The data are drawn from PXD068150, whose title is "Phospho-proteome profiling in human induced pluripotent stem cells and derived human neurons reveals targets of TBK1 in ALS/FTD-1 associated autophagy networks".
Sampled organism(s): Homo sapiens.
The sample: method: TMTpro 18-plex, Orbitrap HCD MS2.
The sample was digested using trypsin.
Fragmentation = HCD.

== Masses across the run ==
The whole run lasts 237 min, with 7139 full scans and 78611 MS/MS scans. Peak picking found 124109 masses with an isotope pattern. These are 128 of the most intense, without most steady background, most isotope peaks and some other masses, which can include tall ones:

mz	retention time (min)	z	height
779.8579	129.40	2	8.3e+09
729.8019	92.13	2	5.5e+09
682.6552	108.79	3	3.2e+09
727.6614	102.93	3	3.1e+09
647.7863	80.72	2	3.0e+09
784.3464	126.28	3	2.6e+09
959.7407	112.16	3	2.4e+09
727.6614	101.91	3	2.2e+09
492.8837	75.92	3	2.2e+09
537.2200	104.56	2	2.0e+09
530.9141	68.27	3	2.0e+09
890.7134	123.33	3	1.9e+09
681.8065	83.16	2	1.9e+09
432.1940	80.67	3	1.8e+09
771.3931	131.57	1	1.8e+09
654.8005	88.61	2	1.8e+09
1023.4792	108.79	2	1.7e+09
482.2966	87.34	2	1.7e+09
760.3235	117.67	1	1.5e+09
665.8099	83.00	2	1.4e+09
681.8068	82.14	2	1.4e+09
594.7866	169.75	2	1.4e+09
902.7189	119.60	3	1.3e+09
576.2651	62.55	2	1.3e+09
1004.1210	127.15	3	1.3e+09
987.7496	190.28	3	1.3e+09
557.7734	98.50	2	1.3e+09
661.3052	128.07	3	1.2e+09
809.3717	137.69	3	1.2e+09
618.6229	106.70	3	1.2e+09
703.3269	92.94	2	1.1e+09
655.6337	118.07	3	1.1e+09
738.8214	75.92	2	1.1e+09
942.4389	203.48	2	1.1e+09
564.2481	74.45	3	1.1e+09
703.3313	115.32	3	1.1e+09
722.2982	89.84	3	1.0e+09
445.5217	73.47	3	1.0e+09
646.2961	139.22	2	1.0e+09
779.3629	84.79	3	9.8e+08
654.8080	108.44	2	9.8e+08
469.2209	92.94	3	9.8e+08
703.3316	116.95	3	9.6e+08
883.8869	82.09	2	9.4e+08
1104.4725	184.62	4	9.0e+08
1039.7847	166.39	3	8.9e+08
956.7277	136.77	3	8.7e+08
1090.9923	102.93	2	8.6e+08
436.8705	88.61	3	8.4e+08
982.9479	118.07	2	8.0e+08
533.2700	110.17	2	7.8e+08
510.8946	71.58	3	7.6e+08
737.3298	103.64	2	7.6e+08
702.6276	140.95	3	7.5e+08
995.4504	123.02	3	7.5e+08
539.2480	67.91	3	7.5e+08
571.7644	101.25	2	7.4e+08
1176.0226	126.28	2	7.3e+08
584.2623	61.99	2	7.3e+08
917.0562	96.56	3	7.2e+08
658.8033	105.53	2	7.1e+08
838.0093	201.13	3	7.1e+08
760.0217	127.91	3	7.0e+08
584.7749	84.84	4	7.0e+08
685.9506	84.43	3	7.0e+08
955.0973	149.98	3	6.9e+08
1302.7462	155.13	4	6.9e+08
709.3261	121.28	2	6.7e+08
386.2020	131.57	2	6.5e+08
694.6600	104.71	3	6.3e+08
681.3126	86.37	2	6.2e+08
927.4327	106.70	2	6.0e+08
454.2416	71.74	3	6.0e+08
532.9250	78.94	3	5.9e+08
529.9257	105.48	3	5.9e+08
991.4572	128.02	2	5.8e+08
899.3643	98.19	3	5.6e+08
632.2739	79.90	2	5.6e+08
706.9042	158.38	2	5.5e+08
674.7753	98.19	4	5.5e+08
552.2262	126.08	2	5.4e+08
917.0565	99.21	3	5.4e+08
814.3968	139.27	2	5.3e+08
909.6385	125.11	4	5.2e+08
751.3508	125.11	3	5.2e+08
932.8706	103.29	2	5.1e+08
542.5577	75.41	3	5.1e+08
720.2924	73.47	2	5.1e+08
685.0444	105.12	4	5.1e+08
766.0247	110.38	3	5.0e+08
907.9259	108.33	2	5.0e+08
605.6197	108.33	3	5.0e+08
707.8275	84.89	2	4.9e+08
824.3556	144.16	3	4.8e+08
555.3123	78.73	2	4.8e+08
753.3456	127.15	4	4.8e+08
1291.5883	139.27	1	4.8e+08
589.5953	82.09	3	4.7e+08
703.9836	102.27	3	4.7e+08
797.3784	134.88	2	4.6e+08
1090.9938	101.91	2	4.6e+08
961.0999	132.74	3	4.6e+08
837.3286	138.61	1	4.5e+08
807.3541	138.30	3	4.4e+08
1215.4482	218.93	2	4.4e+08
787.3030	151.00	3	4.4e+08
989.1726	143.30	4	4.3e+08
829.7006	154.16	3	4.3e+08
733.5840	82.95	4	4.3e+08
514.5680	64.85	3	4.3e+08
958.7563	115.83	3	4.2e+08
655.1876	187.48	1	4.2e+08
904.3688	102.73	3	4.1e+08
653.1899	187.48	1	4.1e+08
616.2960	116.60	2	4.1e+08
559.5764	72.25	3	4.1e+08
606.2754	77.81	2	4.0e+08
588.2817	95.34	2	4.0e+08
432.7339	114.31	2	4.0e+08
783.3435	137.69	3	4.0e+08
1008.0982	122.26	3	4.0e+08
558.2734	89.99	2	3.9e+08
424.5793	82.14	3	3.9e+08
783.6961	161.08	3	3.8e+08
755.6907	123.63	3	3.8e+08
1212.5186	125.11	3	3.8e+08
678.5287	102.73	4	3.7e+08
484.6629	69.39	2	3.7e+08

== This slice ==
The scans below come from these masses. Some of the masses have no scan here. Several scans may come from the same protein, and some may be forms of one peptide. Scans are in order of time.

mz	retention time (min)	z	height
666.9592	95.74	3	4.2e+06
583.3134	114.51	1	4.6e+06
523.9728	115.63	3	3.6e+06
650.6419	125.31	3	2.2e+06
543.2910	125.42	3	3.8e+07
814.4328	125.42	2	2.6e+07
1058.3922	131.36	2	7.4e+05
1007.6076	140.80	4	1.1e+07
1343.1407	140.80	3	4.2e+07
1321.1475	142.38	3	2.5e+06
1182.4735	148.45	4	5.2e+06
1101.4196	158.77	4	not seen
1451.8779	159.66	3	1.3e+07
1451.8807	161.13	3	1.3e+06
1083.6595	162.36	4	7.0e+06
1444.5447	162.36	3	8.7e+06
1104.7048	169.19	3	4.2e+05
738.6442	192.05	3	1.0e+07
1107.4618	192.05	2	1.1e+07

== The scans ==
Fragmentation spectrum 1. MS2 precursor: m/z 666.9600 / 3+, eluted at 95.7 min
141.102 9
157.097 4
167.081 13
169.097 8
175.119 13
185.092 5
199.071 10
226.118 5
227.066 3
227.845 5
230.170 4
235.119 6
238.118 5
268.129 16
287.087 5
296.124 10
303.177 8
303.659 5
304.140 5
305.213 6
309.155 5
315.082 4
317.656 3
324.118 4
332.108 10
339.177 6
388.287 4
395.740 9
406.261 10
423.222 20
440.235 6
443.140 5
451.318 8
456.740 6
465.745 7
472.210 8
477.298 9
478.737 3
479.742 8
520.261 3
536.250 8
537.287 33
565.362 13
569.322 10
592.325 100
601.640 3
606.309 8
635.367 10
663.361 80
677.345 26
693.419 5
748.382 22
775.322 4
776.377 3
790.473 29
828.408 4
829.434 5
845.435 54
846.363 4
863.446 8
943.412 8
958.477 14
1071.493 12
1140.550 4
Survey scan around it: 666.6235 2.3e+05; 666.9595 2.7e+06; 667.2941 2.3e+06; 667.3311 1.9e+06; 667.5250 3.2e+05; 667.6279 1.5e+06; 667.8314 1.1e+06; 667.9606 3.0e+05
Candidates, best first:
  [TMTpro]-TADAPS[Phospho]EPAAS[Phospho]PHQR 0.99
Source protein: Protein FAM171A1 (FAM171A1, Q5VUB5)
Fragment annotation: 141.102 int AP-CO; 169.097 int AP; 175.119 y1; 235.119 int PH; 303.177 y2; 303.659 y5-H3PO4++; 305.213 cleaved tag; 339.177 y6-H3PO4++; 406.261 b1; 423.222 y8-H3PO4++; 440.235 y3; 472.210 y8++; 477.298 b2; 520.261 y4-NH3; 537.287 y4; 592.325 b3; 606.309 y5-H3PO4; 635.367 a4; 663.361 b4; 677.345 y6-H3PO4; 748.382 y7-H3PO4; 775.322 y6; 829.434 b6-H3PO4; 845.435 y8-H3PO4; 846.363 y7; 943.412 y8; 958.477 b7-H3PO4

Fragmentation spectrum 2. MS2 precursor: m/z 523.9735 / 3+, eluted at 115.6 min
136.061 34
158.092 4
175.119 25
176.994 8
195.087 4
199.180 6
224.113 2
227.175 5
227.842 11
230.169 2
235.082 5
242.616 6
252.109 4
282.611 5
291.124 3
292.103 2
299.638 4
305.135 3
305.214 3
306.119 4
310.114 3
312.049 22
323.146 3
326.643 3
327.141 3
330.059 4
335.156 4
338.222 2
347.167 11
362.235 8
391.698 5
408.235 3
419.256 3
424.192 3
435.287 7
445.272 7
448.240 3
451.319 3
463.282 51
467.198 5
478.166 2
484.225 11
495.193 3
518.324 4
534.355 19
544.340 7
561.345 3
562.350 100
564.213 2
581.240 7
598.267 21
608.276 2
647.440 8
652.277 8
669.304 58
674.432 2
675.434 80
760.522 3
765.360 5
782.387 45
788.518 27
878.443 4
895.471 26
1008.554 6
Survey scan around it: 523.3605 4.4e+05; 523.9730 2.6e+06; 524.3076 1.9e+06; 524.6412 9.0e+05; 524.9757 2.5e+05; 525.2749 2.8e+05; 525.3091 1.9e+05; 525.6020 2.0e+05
Candidates, best first:
  [TMTpro]-GTVIIIANHGDR 0.99
Source protein: UTP--glucose-1-phosphate uridylyltransferase (UGP2, Q16851)
Fragment annotation: 158.092 y1-NH3; 175.119 y1; 195.087 int HG; 199.180 int II-CO; 224.113 int NH-CO; 227.175 int II; 242.616 y4++; 252.109 int NH; 291.124 y5-NH3++; 299.638 y5++; 305.214 cleaved tag; 310.114 int HGD; 323.146 int ANH; 326.643 y6-NH3++; 335.156 y6++; 347.167 y3; 362.235 b1; 391.698 y7++; 435.287 a2; 445.272 b2-H2O; 448.240 y8++; 463.282 b2; 467.198 y4-NH3; 484.225 y4; 534.355 a3; 544.340 b3-H2O; 562.350 b3; 581.240 y5-NH3; 598.267 y5; 647.440 a4; 652.277 y6-NH3; 669.304 y6; 675.434 b4; 760.522 a5; 765.360 y7-NH3; 782.387 y7; 788.518 b5; 878.443 y8-NH3; 895.471 y8; 1008.554 y9

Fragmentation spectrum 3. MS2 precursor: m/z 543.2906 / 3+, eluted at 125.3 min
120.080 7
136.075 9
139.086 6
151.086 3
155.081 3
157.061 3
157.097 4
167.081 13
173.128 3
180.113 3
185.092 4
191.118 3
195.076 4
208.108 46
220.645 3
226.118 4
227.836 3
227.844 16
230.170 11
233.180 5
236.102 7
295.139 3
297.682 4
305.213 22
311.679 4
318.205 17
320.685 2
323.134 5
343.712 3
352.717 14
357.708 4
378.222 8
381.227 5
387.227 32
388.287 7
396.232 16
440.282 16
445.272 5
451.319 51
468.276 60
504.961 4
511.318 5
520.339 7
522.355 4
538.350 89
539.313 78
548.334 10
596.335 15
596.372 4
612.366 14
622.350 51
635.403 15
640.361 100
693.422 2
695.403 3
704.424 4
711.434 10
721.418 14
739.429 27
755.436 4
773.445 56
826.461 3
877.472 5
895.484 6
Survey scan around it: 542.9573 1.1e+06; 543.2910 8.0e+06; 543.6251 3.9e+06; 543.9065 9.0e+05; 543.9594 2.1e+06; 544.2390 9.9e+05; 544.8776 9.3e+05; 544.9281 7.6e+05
Candidates, best first:
  [TMTpro]-YATVSS[Phospho]PSK[TMTpro] 0.99
Source protein: OTU domain-containing protein 4 (OTUD4, Q01804)
Fragment annotation: 136.075 immonium Y; 157.097 int PS-CO; 167.081 int PS-H2O; 185.092 int PS; 305.213 cleaved tag; 318.205 y3++; 352.717 y4-H3PO4++; 396.232 y5-H3PO4++; 440.282 a1; 451.319 y1; 468.276 b1; 511.318 a2; 520.339 y2-H2O; 538.350 y2; 539.313 b2; 612.366 a3; 622.350 b3-H2O; 635.403 y3; 640.361 b3; 704.424 y4-H3PO4; 711.434 a4; 721.418 b4-H2O; 739.429 b4; 826.461 b5; 895.484 b6-H3PO4

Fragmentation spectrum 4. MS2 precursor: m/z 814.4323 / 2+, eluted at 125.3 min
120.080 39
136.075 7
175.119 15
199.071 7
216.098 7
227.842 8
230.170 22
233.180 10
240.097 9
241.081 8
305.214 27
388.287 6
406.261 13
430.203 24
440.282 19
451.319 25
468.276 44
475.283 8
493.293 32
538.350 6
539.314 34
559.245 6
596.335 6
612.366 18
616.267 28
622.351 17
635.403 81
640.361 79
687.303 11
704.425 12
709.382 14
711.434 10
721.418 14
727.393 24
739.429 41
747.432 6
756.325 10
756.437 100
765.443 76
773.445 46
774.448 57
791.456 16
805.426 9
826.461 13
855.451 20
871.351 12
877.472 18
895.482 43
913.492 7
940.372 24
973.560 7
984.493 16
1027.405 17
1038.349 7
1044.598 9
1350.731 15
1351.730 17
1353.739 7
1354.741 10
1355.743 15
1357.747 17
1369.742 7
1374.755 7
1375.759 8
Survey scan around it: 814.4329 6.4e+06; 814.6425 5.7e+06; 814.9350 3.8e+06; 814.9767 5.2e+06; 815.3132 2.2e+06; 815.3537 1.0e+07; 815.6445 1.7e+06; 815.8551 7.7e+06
Same neutral mass as scan 3, in a different charge state and at about the same time. Shared peaks include scan 3's b1, b2, b3, b4, b5, y1, y2 and y3.
Candidates, best first:
  [TMTpro]-YATVSS[Phospho]PSK[TMTpro] 0.99
Source protein: OTU domain-containing protein 4 (OTUD4, Q01804)
Fragment annotation: 136.075 immonium Y; 305.214 cleaved tag; 440.282 a1; 451.319 y1; 468.276 b1; 538.350 y2; 539.314 b2; 612.366 a3; 622.351 b3-H2O; 635.403 y3; 640.361 b3; 704.425 y4-H3PO4; 711.434 a4; 721.418 b4-H2O; 739.429 b4; 765.443 p-H3PO4++; 791.456 y5-H3PO4; 805.426 p-H2O++; 826.461 b5; 895.482 b6-H3PO4

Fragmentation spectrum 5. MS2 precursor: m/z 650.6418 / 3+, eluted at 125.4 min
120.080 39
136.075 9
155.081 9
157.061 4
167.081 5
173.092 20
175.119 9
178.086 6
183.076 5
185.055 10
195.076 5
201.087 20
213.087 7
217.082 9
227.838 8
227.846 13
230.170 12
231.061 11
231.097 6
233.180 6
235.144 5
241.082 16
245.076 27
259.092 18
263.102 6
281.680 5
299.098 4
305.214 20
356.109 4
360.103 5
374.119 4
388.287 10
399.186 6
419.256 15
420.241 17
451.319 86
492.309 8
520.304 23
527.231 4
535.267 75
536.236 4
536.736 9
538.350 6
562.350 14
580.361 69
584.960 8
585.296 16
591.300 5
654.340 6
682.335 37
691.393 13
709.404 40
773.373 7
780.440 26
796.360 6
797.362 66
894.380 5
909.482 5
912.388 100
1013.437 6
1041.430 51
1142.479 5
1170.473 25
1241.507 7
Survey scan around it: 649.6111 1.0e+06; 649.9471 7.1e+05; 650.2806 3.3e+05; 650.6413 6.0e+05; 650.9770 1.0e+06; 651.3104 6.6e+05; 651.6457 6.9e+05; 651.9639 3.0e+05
Candidates, best first:
  [TMTpro]-DDFDDEEAEEK[TMTpro] 0.99
Source protein: Nucleophosmin (NPM1, P06748)
Fragment annotation: 120.080 immonium F; 173.092 int EA-CO; 183.076 int EA-H2O; 201.087 int EA; 217.082 int DE-CO; 231.061 int DD; 231.097 int EE-CO; 241.082 int EE-H2O; 245.076 int DE; 259.092 int EE; 263.102 int DF; 281.680 y2-H2O++; 305.214 cleaved tag; 356.109 int DEE-H2O; 360.103 int DDE; 374.119 int DEE; 420.241 b1; 451.319 y1; 535.267 b2; 562.350 y2-H2O; 580.361 y2; 654.340 a3; 682.335 b3; 691.393 y3-H2O; 709.404 y3; 780.440 y4; 797.362 b4; 894.380 b5-H2O; 909.482 y5; 912.388 b5; 1013.437 a6; 1041.430 b6; 1142.479 a7; 1170.473 b7; 1241.507 b8

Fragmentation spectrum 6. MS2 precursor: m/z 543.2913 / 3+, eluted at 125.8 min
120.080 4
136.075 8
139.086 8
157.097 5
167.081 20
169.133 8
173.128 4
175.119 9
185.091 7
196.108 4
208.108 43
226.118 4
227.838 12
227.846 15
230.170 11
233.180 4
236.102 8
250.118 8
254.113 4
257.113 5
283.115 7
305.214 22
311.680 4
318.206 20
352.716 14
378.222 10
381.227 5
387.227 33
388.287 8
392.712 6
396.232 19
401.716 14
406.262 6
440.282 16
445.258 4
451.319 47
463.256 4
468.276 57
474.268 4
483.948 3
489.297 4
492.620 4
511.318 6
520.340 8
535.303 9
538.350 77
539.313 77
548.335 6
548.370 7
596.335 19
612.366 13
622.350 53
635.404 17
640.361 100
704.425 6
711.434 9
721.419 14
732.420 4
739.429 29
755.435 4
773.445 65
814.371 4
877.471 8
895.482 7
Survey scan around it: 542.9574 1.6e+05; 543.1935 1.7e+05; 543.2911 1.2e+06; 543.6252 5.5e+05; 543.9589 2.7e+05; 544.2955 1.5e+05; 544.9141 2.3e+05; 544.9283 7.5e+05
Same neutral mass as scan 4, at another charge and at about the same time. The peaks in common include that scan's b1, b2, b3, b4, y1, y2 and y3.
Candidates, best first:
  [TMTpro]-YATVSS[Phospho]PSK[TMTpro] 0.95
Source protein: OTU domain-containing protein 4 (OTUD4, Q01804)
Fragment annotation: 136.075 immonium Y; 157.097 int PS-CO; 167.081 int PS-H2O; 185.091 int PS; 305.214 cleaved tag; 318.206 y3++; 352.716 y4-H3PO4++; 396.232 y5-H3PO4++; 440.282 a1; 451.319 y1; 468.276 b1; 511.318 a2; 520.340 y2-H2O; 538.350 y2; 539.313 b2; 612.366 a3; 622.350 b3-H2O; 635.404 y3; 640.361 b3; 704.425 y4-H3PO4; 711.434 a4; 721.419 b4-H2O; 739.429 b4; 895.482 b6-H3PO4

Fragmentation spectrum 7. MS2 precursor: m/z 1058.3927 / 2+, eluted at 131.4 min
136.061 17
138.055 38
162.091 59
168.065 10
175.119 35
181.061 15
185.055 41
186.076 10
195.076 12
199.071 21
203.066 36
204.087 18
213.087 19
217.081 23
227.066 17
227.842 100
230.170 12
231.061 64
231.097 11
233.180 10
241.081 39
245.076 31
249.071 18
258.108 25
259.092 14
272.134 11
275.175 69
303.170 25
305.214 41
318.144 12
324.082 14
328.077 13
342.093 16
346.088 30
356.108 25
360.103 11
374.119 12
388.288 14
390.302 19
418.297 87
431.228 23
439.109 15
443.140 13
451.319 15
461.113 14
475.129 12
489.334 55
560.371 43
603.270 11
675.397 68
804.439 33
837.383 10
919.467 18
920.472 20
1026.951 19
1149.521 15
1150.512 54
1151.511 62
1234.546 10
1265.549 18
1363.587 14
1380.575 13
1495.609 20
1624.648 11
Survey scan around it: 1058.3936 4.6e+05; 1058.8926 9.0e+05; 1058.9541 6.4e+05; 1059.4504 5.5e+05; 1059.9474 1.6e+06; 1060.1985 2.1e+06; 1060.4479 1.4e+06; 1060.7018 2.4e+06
Candidates, best first:
  [TMTpro]-LAADEDDDDDDEEDDD 0.99
Source protein: Nucleophosmin (NPM1, P06748)
Fragment annotation: 231.061 y2-H2O; 249.071 y2; 258.108 int AAD; 305.214 cleaved tag; 342.093 int DED-H2O; 346.088 y3-H2O; 356.108 int DEE-H2O; 360.103 int DED; 374.119 int DEE; 390.302 a1; 418.297 b1; 461.113 int DDDD; 475.129 y4-H2O; 489.334 b2; 560.371 b3; 675.397 b4; 804.439 b5; 919.467 b6; 920.472 b6 isotope; 1149.521 b8

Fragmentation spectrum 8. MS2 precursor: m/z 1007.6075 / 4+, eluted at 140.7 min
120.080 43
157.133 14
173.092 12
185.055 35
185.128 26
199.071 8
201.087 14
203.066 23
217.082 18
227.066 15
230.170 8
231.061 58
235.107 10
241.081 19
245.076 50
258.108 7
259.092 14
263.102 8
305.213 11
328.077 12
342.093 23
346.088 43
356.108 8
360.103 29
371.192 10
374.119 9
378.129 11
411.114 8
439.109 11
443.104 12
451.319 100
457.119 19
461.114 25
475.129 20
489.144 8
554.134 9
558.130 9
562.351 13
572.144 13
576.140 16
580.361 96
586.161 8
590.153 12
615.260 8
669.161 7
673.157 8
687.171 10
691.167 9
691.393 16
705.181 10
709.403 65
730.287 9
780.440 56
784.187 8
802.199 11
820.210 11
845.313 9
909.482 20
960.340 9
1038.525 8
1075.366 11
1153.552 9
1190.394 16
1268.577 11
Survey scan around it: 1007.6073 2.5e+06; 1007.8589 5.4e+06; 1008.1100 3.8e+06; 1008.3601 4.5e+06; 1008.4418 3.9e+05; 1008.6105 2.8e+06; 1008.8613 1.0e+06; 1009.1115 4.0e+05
Relative to scan 5, this peptide measures about 2077.50 Da heavier. Recurring here: that scan's y1, y2, y3, y4 and y5.
Candidates, best first:
  LAADEDDDDDDEEDDDEDDDDDDFDDEEAEEK[TMTpro] 0.99
Source protein: Nucleophosmin (NPM1, P06748)
Fragment annotation: 120.080 immonium F; 157.133 a2; 173.092 int EA-CO; 185.128 b2; 201.087 int EA; 203.066 int DD-CO; 217.082 int DE-CO; 227.066 int DE-H2O; 231.061 int DD; 235.107 int DF-CO; 241.081 int EE-H2O; 245.076 int DE; 258.108 int AAD; 259.092 int EE; 263.102 int DF; 305.213 cleaved tag; 342.093 int DED-H2O; 346.088 int DDD; 356.108 int DEE-H2O; 360.103 int DED; 371.192 b4; 374.119 int DEE; 378.129 int DDF; 451.319 y1; 461.114 int DDDD; 475.129 int DEDD; 489.144 int DDEE; 562.351 y2-H2O; 580.361 y2; 615.260 b6; 691.393 y3-H2O; 709.403 y3; 730.287 b7; 780.440 y4; 845.313 b8; 909.482 y5; 960.340 b9; 1038.525 y6; 1075.366 b10; 1153.552 y7; 1190.394 b11; 1268.577 y8

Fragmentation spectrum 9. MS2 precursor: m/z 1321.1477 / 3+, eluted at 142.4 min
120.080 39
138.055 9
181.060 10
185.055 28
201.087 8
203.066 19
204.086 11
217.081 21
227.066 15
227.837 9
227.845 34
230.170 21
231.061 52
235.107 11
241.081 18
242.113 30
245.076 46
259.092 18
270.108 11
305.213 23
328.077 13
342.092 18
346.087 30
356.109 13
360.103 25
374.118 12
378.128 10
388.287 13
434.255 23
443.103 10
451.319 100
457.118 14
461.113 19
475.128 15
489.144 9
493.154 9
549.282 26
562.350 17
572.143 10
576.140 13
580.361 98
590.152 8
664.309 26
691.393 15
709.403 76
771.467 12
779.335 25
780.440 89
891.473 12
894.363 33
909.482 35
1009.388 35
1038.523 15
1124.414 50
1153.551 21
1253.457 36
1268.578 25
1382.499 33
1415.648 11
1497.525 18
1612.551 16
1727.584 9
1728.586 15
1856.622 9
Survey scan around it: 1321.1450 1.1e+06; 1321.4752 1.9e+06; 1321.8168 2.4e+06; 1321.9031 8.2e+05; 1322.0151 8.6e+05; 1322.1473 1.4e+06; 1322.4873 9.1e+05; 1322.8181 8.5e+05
Relative to scan 8, the neutral mass is about 65.98 Da lighter. Recurring here: that scan's y1, y2, y3, y4, y5, y6, y7 and y8. Shifted by that mass: scan 8's b6 to 549.282 (b2 here), b7 to 664.309 (b3 here), b8 to 779.335 (b4 here), b9 to 894.363 (b5 here), b10 to 1009.388 (b6 here).
Candidates, best first:
  [TMTpro]-EDDDDDDEEDDDEDDDDDDFDDEEAEEK[TMTpro] 0.99
Source protein: Nucleophosmin (NPM1, P06748)
Fragment annotation: 120.080 immonium F; 201.087 int EA; 203.066 int DD-CO; 217.081 int DE-CO; 227.066 int DE-H2O; 231.061 int DD; 241.081 int EE-H2O; 245.076 int DE; 259.092 int EE; 305.213 cleaved tag; 342.092 int DDE-H2O; 346.087 int DDD; 356.109 int DEE-H2O; 360.103 int DDE; 374.118 int DEE; 378.128 int DDF; 434.255 b1; 451.319 y1; 461.113 int DDDD; 475.128 int DDDE; 489.144 int DDEE; 493.154 int DDDF; 549.282 b2; 562.350 y2-H2O; 580.361 y2; 664.309 b3; 691.393 y3-H2O; 709.403 y3; 779.335 b4; 780.440 y4; 891.473 y5-H2O; 894.363 b5; 909.482 y5; 1009.388 b6; 1038.523 y6; 1124.414 b7; 1153.551 y7; 1253.457 b8; 1268.578 y8; 1382.499 b9; 1415.648 y9; 1497.525 b10; 1612.551 b11; 1727.584 b12; 1728.586 b12 isotope; 1856.622 b13

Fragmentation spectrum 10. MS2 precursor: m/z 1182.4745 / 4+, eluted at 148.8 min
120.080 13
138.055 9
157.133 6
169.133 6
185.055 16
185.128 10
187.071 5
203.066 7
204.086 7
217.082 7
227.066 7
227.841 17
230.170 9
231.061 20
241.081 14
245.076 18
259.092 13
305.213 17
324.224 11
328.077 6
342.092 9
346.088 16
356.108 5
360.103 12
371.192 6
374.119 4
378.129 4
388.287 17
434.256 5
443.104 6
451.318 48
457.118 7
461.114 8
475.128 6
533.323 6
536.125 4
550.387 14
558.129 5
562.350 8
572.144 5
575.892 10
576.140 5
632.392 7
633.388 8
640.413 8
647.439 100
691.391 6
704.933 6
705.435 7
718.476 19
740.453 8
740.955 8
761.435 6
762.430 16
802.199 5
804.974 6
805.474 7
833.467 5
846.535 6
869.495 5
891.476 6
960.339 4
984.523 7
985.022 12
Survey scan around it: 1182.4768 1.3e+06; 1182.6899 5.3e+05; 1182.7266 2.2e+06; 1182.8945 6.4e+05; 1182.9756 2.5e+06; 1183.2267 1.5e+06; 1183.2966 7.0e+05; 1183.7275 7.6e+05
Against scan 8, this peptide measures about 699.47 Da heavier. Shared peaks include that scan's b2, b4, b9 and y1.
Candidates, best first:
  LAADEDDDDDDEEDDDEDDDDDDFDDEEAEEK[TMTpro]APVK[TMTpro] 0.90
Source protein: Nucleophosmin (NPM1, P06748)
Fragment annotation: 120.080 immonium F; 157.133 a2; 185.128 b2; 187.071 int AD; 203.066 int DD-CO; 217.082 int DE-CO; 227.066 int DE-H2O; 231.061 int DD; 241.081 int EE-H2O; 245.076 int DE; 259.092 int EE; 305.213 cleaved tag; 324.224 y3++; 342.092 int DED-H2O; 346.088 int DDD; 356.108 int DEE-H2O; 360.103 int DED; 371.192 b4; 374.119 int DEE; 378.129 int DDF; 451.318 y1; 461.114 int DDDD; 475.128 int DEDD; 550.387 y2; 562.350 int EK[TMTpro]; 575.892 y5++; 633.388 int EK[TMTpro]A; 640.413 y6++; 647.439 y3; 691.391 int EEK[TMTpro]; 704.933 y7++; 705.435 y7++ isotope; 718.476 y4; 740.453 y8++; 740.955 y8++ isotope; 762.430 int AEEK[TMTpro]; 804.974 y9++; 805.474 y9++ isotope; 869.495 y10++; 960.339 b9; 984.523 y12++; 985.022 y12++ isotope

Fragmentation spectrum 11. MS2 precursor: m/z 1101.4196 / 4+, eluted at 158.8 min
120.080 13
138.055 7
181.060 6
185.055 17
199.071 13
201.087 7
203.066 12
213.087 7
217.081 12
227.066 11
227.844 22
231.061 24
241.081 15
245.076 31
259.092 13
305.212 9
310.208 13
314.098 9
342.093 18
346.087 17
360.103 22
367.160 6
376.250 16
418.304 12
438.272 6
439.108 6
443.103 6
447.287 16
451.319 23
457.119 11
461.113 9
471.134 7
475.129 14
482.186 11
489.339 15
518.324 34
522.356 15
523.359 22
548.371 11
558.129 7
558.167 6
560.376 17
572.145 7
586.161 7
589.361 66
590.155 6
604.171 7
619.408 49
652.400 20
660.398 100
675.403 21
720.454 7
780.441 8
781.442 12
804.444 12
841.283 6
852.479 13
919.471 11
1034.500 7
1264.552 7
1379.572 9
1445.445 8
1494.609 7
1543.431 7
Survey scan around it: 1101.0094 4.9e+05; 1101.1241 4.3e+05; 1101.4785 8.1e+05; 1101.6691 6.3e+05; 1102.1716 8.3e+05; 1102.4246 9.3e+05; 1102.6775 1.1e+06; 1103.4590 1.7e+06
Relative to scan 7, this peptide measures about 2286.88 Da heavier. Recurring here: scan 7's b1, b2, b3, b4, b5 and b6.
Candidates, best first:
  [TMTpro]-LAADEDDDDDDEEDDDEDDDDDDFDDEEAEEK[TMTpro]A 0.90
Source protein: Nucleophosmin (NPM1, P06748)
Fragment annotation: 120.080 immonium F; 418.304 b1; 489.339 b2; 522.356 y2; 560.376 b3; 675.403 b4; 780.441 y4; 804.444 b5; 919.471 b6; 1034.500 b7; 1264.552 b9; 1379.572 b10; 1494.609 b11

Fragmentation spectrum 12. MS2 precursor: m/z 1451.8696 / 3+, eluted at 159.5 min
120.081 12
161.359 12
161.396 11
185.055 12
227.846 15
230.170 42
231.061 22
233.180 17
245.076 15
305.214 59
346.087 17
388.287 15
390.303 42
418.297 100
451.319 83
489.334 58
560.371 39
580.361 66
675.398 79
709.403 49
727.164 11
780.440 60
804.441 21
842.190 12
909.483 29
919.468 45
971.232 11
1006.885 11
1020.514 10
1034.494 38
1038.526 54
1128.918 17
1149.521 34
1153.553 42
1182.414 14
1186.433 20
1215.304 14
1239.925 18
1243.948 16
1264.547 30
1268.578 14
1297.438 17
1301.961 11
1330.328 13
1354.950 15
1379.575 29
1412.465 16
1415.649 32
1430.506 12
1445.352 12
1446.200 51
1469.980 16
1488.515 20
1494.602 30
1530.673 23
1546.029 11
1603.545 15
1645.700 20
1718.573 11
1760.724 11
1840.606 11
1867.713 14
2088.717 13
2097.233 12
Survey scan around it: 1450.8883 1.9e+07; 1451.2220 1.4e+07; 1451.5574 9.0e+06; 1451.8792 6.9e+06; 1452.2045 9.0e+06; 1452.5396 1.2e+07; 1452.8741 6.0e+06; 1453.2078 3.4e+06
Candidates, best first: not identified

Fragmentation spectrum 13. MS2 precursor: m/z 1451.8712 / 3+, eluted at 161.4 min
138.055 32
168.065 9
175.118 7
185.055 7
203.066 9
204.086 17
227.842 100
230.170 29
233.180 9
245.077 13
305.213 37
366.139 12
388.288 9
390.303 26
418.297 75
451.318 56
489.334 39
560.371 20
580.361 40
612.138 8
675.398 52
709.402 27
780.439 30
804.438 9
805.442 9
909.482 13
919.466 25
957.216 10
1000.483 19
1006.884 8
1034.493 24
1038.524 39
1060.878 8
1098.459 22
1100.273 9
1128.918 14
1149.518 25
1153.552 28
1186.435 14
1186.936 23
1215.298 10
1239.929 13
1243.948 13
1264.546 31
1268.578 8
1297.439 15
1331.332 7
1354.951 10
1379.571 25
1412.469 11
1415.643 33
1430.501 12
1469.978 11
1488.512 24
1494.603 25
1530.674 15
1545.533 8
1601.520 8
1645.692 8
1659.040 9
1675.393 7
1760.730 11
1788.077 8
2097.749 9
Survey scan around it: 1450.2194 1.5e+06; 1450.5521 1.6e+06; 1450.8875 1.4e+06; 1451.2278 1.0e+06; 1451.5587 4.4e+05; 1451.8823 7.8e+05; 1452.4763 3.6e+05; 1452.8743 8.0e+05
Against scan 8, the neutral mass is about 326.19 Da heavier. The peaks in common include scan 8's y1, y2, y3, y4, y5, y6, y7 and y8.
Candidates, best first:
  [TMTpro]-LAADEDDDDDDEEDDDEDDDDDDFDDEEAEEK[TMTpro] with a sodium ion in place of a proton (+21.982 Da); the site is not settled 0.90
Source protein: Nucleophosmin (NPM1, P06748)
Fragment annotation: 245.077 int DE; 305.213 cleaved tag; 390.303 a1; 418.297 b1; 451.318 y1; 489.334 b2; 560.371 b3; 580.361 y2; 675.398 b4; 709.402 y3; 780.439 y4; 804.438 b5; 805.442 b5 isotope; 909.482 y5; 919.466 b6; 1006.884 y14++; 1034.493 b7; 1038.524 y6; 1128.918 y16++; 1149.518 b8; 1153.552 y7; 1186.435 y17++; 1186.936 y17++ isotope; 1243.948 y18++; 1264.546 b9; 1268.578 y8; 1379.571 b10; 1415.643 y9; 1430.501 y21++; 1494.603 b11; 1530.674 y10; 1545.533 y23++; 1645.692 y11; 1760.730 y12; 2097.749 b16

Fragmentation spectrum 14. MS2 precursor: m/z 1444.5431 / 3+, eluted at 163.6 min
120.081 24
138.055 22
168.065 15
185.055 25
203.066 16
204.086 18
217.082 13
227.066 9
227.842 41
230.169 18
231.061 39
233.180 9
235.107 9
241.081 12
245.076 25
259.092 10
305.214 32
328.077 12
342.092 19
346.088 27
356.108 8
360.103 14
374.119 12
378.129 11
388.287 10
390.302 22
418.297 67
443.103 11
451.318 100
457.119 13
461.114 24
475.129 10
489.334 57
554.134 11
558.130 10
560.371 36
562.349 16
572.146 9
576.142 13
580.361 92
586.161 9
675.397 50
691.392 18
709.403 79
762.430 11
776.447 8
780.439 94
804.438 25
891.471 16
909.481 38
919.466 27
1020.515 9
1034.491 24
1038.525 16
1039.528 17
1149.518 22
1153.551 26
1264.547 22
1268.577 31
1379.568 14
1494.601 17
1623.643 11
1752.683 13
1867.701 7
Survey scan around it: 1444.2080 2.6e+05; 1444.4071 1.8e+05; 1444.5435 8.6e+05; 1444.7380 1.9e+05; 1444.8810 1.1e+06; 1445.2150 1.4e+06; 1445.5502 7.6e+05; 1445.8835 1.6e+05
Relative to scan 8, the neutral mass is about 304.21 Da heavier. The peaks in common include scan 8's y1, y2, y3, y4, y5, y6, y7 and y8. Moved by the same mass: that scan's b2 to 489.334, b4 to 675.397, b6 to 919.466, b7 to 1034.491, b8 to 1149.518.
Candidates, best first:
  [TMTpro]-LAADEDDDDDDEEDDDEDDDDDDFDDEEAEEK[TMTpro] 0.99
Source protein: Nucleophosmin (NPM1, P06748)
Fragment annotation: 120.081 immonium F; 203.066 int DD-CO; 217.082 int DE-CO; 227.066 int DE-H2O; 231.061 int DD; 241.081 int EE-H2O; 245.076 int DE; 259.092 int EE; 305.214 cleaved tag; 342.092 int DED-H2O; 346.088 int DDD; 356.108 int DEE-H2O; 360.103 int DED; 374.119 int DEE; 378.129 int DDF; 390.302 a1; 418.297 b1; 451.318 y1; 461.114 int DDDD; 475.129 int DEDD; 489.334 b2; 560.371 b3; 562.349 y2-H2O; 580.361 y2; 675.397 b4; 691.392 y3-H2O; 709.403 y3; 762.430 y4-H2O; 776.447 a5; 780.439 y4; 804.438 b5; 891.471 y5-H2O; 909.481 y5; 919.466 b6; 1020.515 y6-H2O; 1034.491 b7; 1038.525 y6; 1039.528 y6 isotope; 1149.518 b8; 1153.551 y7; 1264.547 b9; 1268.577 y8; 1379.568 b10; 1494.601 b11; 1623.643 b12; 1752.683 b13; 1867.701 b14

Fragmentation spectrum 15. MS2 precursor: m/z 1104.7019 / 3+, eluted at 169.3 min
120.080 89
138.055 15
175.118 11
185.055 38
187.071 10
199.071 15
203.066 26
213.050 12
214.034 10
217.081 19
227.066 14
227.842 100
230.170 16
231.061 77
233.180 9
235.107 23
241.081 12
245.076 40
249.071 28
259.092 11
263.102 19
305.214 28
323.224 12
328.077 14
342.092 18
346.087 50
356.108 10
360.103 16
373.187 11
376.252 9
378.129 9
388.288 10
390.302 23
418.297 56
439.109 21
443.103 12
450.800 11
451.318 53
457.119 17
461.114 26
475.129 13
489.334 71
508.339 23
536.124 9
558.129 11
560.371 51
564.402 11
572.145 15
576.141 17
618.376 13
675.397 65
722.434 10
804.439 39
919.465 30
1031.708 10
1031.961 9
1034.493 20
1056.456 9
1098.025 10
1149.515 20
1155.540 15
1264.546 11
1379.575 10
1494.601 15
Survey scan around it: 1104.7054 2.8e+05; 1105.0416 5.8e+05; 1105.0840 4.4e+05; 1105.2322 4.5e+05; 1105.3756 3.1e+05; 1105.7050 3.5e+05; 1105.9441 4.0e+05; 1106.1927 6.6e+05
Against scan 14, the neutral mass is about 1019.52 Da lighter. The peaks in common include that scan's b4, b5, b6, b7, b8, b9, b10 and b11.
Candidates, best first:
  [TMTpro]-LAADEDDDDDDEEDDDEDDDDDDFDD 0.90
Source protein: Nucleophosmin (NPM1, P06748)
Fragment annotation: 120.080 immonium F; 187.071 int AD; 217.081 int DE-CO; 227.066 int DE-H2O; 231.061 y2-H2O; 235.107 int DF-CO; 241.081 int EE-H2O; 245.076 int DE; 249.071 y2; 259.092 int EE; 263.102 int DF; 305.214 cleaved tag; 342.092 int DED-H2O; 346.087 int DDD; 360.103 int DED; 378.129 y3-H2O; 390.302 a1; 418.297 b1; 461.114 int DDDD; 475.129 int DEDD; 489.334 b2; 560.371 b3; 675.397 b4; 804.439 b5; 919.465 b6; 1034.493 b7; 1149.515 b8; 1264.546 b9; 1379.575 b10; 1494.601 b11

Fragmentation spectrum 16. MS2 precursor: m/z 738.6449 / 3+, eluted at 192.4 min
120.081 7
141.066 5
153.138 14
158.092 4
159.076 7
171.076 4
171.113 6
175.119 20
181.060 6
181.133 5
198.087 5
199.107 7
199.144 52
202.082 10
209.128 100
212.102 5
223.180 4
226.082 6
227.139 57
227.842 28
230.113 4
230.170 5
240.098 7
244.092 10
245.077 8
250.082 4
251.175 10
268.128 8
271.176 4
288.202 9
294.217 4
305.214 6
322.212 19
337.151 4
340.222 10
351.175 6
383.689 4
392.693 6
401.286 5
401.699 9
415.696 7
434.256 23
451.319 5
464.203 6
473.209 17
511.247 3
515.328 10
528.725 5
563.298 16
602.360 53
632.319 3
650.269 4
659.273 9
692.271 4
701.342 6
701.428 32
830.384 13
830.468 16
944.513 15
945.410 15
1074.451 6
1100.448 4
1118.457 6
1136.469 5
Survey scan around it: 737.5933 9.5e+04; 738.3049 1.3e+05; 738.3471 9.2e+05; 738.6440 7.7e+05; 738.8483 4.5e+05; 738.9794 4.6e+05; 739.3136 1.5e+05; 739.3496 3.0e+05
Candidates, best first:
  [TMTpro]-EES[Phospho]S[Phospho]EDENEVSNILR 0.99
Source protein: OTU domain-containing protein 4 (OTUD4, Q01804)
Fragment annotation: 158.092 y1-NH3; 175.119 y1; 271.176 y2-NH3; 288.202 y2; 305.214 cleaved tag; 401.286 y3; 434.256 b1; 515.328 y4; 563.298 b2; 602.360 y5; 632.319 b3-H3PO4; 701.428 y6; 830.468 y7; 944.513 y8

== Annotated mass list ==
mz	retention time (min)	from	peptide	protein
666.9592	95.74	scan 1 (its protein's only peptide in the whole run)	[TMTpro]-TADAPS[Phospho]EPAAS[Phospho]PHQR	FAM171A1 (rests on one peptide)
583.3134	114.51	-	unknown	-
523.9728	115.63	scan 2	[TMTpro]-GTVIIIANHGDR	UGP2
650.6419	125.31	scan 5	[TMTpro]-DDFDDEEAEEK[TMTpro]	NPM1
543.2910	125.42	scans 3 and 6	[TMTpro]-YATVSS[Phospho]PSK[TMTpro]	OTUD4
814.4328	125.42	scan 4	[TMTpro]-YATVSS[Phospho]PSK[TMTpro]	OTUD4
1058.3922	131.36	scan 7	[TMTpro]-LAADEDDDDDDEEDDD	NPM1
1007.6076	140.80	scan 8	LAADEDDDDDDEEDDDEDDDDDDFDDEEAEEK[TMTpro]	NPM1
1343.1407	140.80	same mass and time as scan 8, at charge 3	LAADEDDDDDDEEDDDEDDDDDDFDDEEAEEK[TMTpro]	NPM1
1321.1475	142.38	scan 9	[TMTpro]-EDDDDDDEEDDDEDDDDDDFDDEEAEEK[TMTpro]	NPM1
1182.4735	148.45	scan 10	LAADEDDDDDDEEDDDEDDDDDDFDDEEAEEK[TMTpro]APVK[TMTpro]	NPM1
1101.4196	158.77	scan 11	[TMTpro]-LAADEDDDDDDEEDDDEDDDDDDFDDEEAEEK[TMTpro]A	NPM1
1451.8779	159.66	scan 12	unknown	-
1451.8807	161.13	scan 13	[TMTpro]-LAADEDDDDDDEEDDDEDDDDDDFDDEEAEEK[TMTpro] + a sodium ion in place of a proton (+21.982 Da) (site open)	NPM1
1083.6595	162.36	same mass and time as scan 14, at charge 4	[TMTpro]-LAADEDDDDDDEEDDDEDDDDDDFDDEEAEEK[TMTpro]	NPM1
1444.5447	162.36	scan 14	[TMTpro]-LAADEDDDDDDEEDDDEDDDDDDFDDEEAEEK[TMTpro]	NPM1
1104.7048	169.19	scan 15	[TMTpro]-LAADEDDDDDDEEDDDEDDDDDDFDD	NPM1
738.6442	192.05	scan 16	[TMTpro]-EES[Phospho]S[Phospho]EDENEVSNILR	OTUD4
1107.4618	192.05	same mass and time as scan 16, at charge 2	[TMTpro]-EES[Phospho]S[Phospho]EDENEVSNILR	OTUD4

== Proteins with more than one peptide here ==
- Scans 3, 4, 6 and 16: 2 peptides of OTU domain-containing protein 4 (OTUD4, Q01804). These scans cover residues 541-549 and 1021-1035 of its 1114 residues.
- Scans 5, 7, 8, 9, 10, 11, 13, 14 and 15: 7 peptides of Nucleophosmin (NPM1, P06748). These scans cover residues 158-193 of its 294 residues.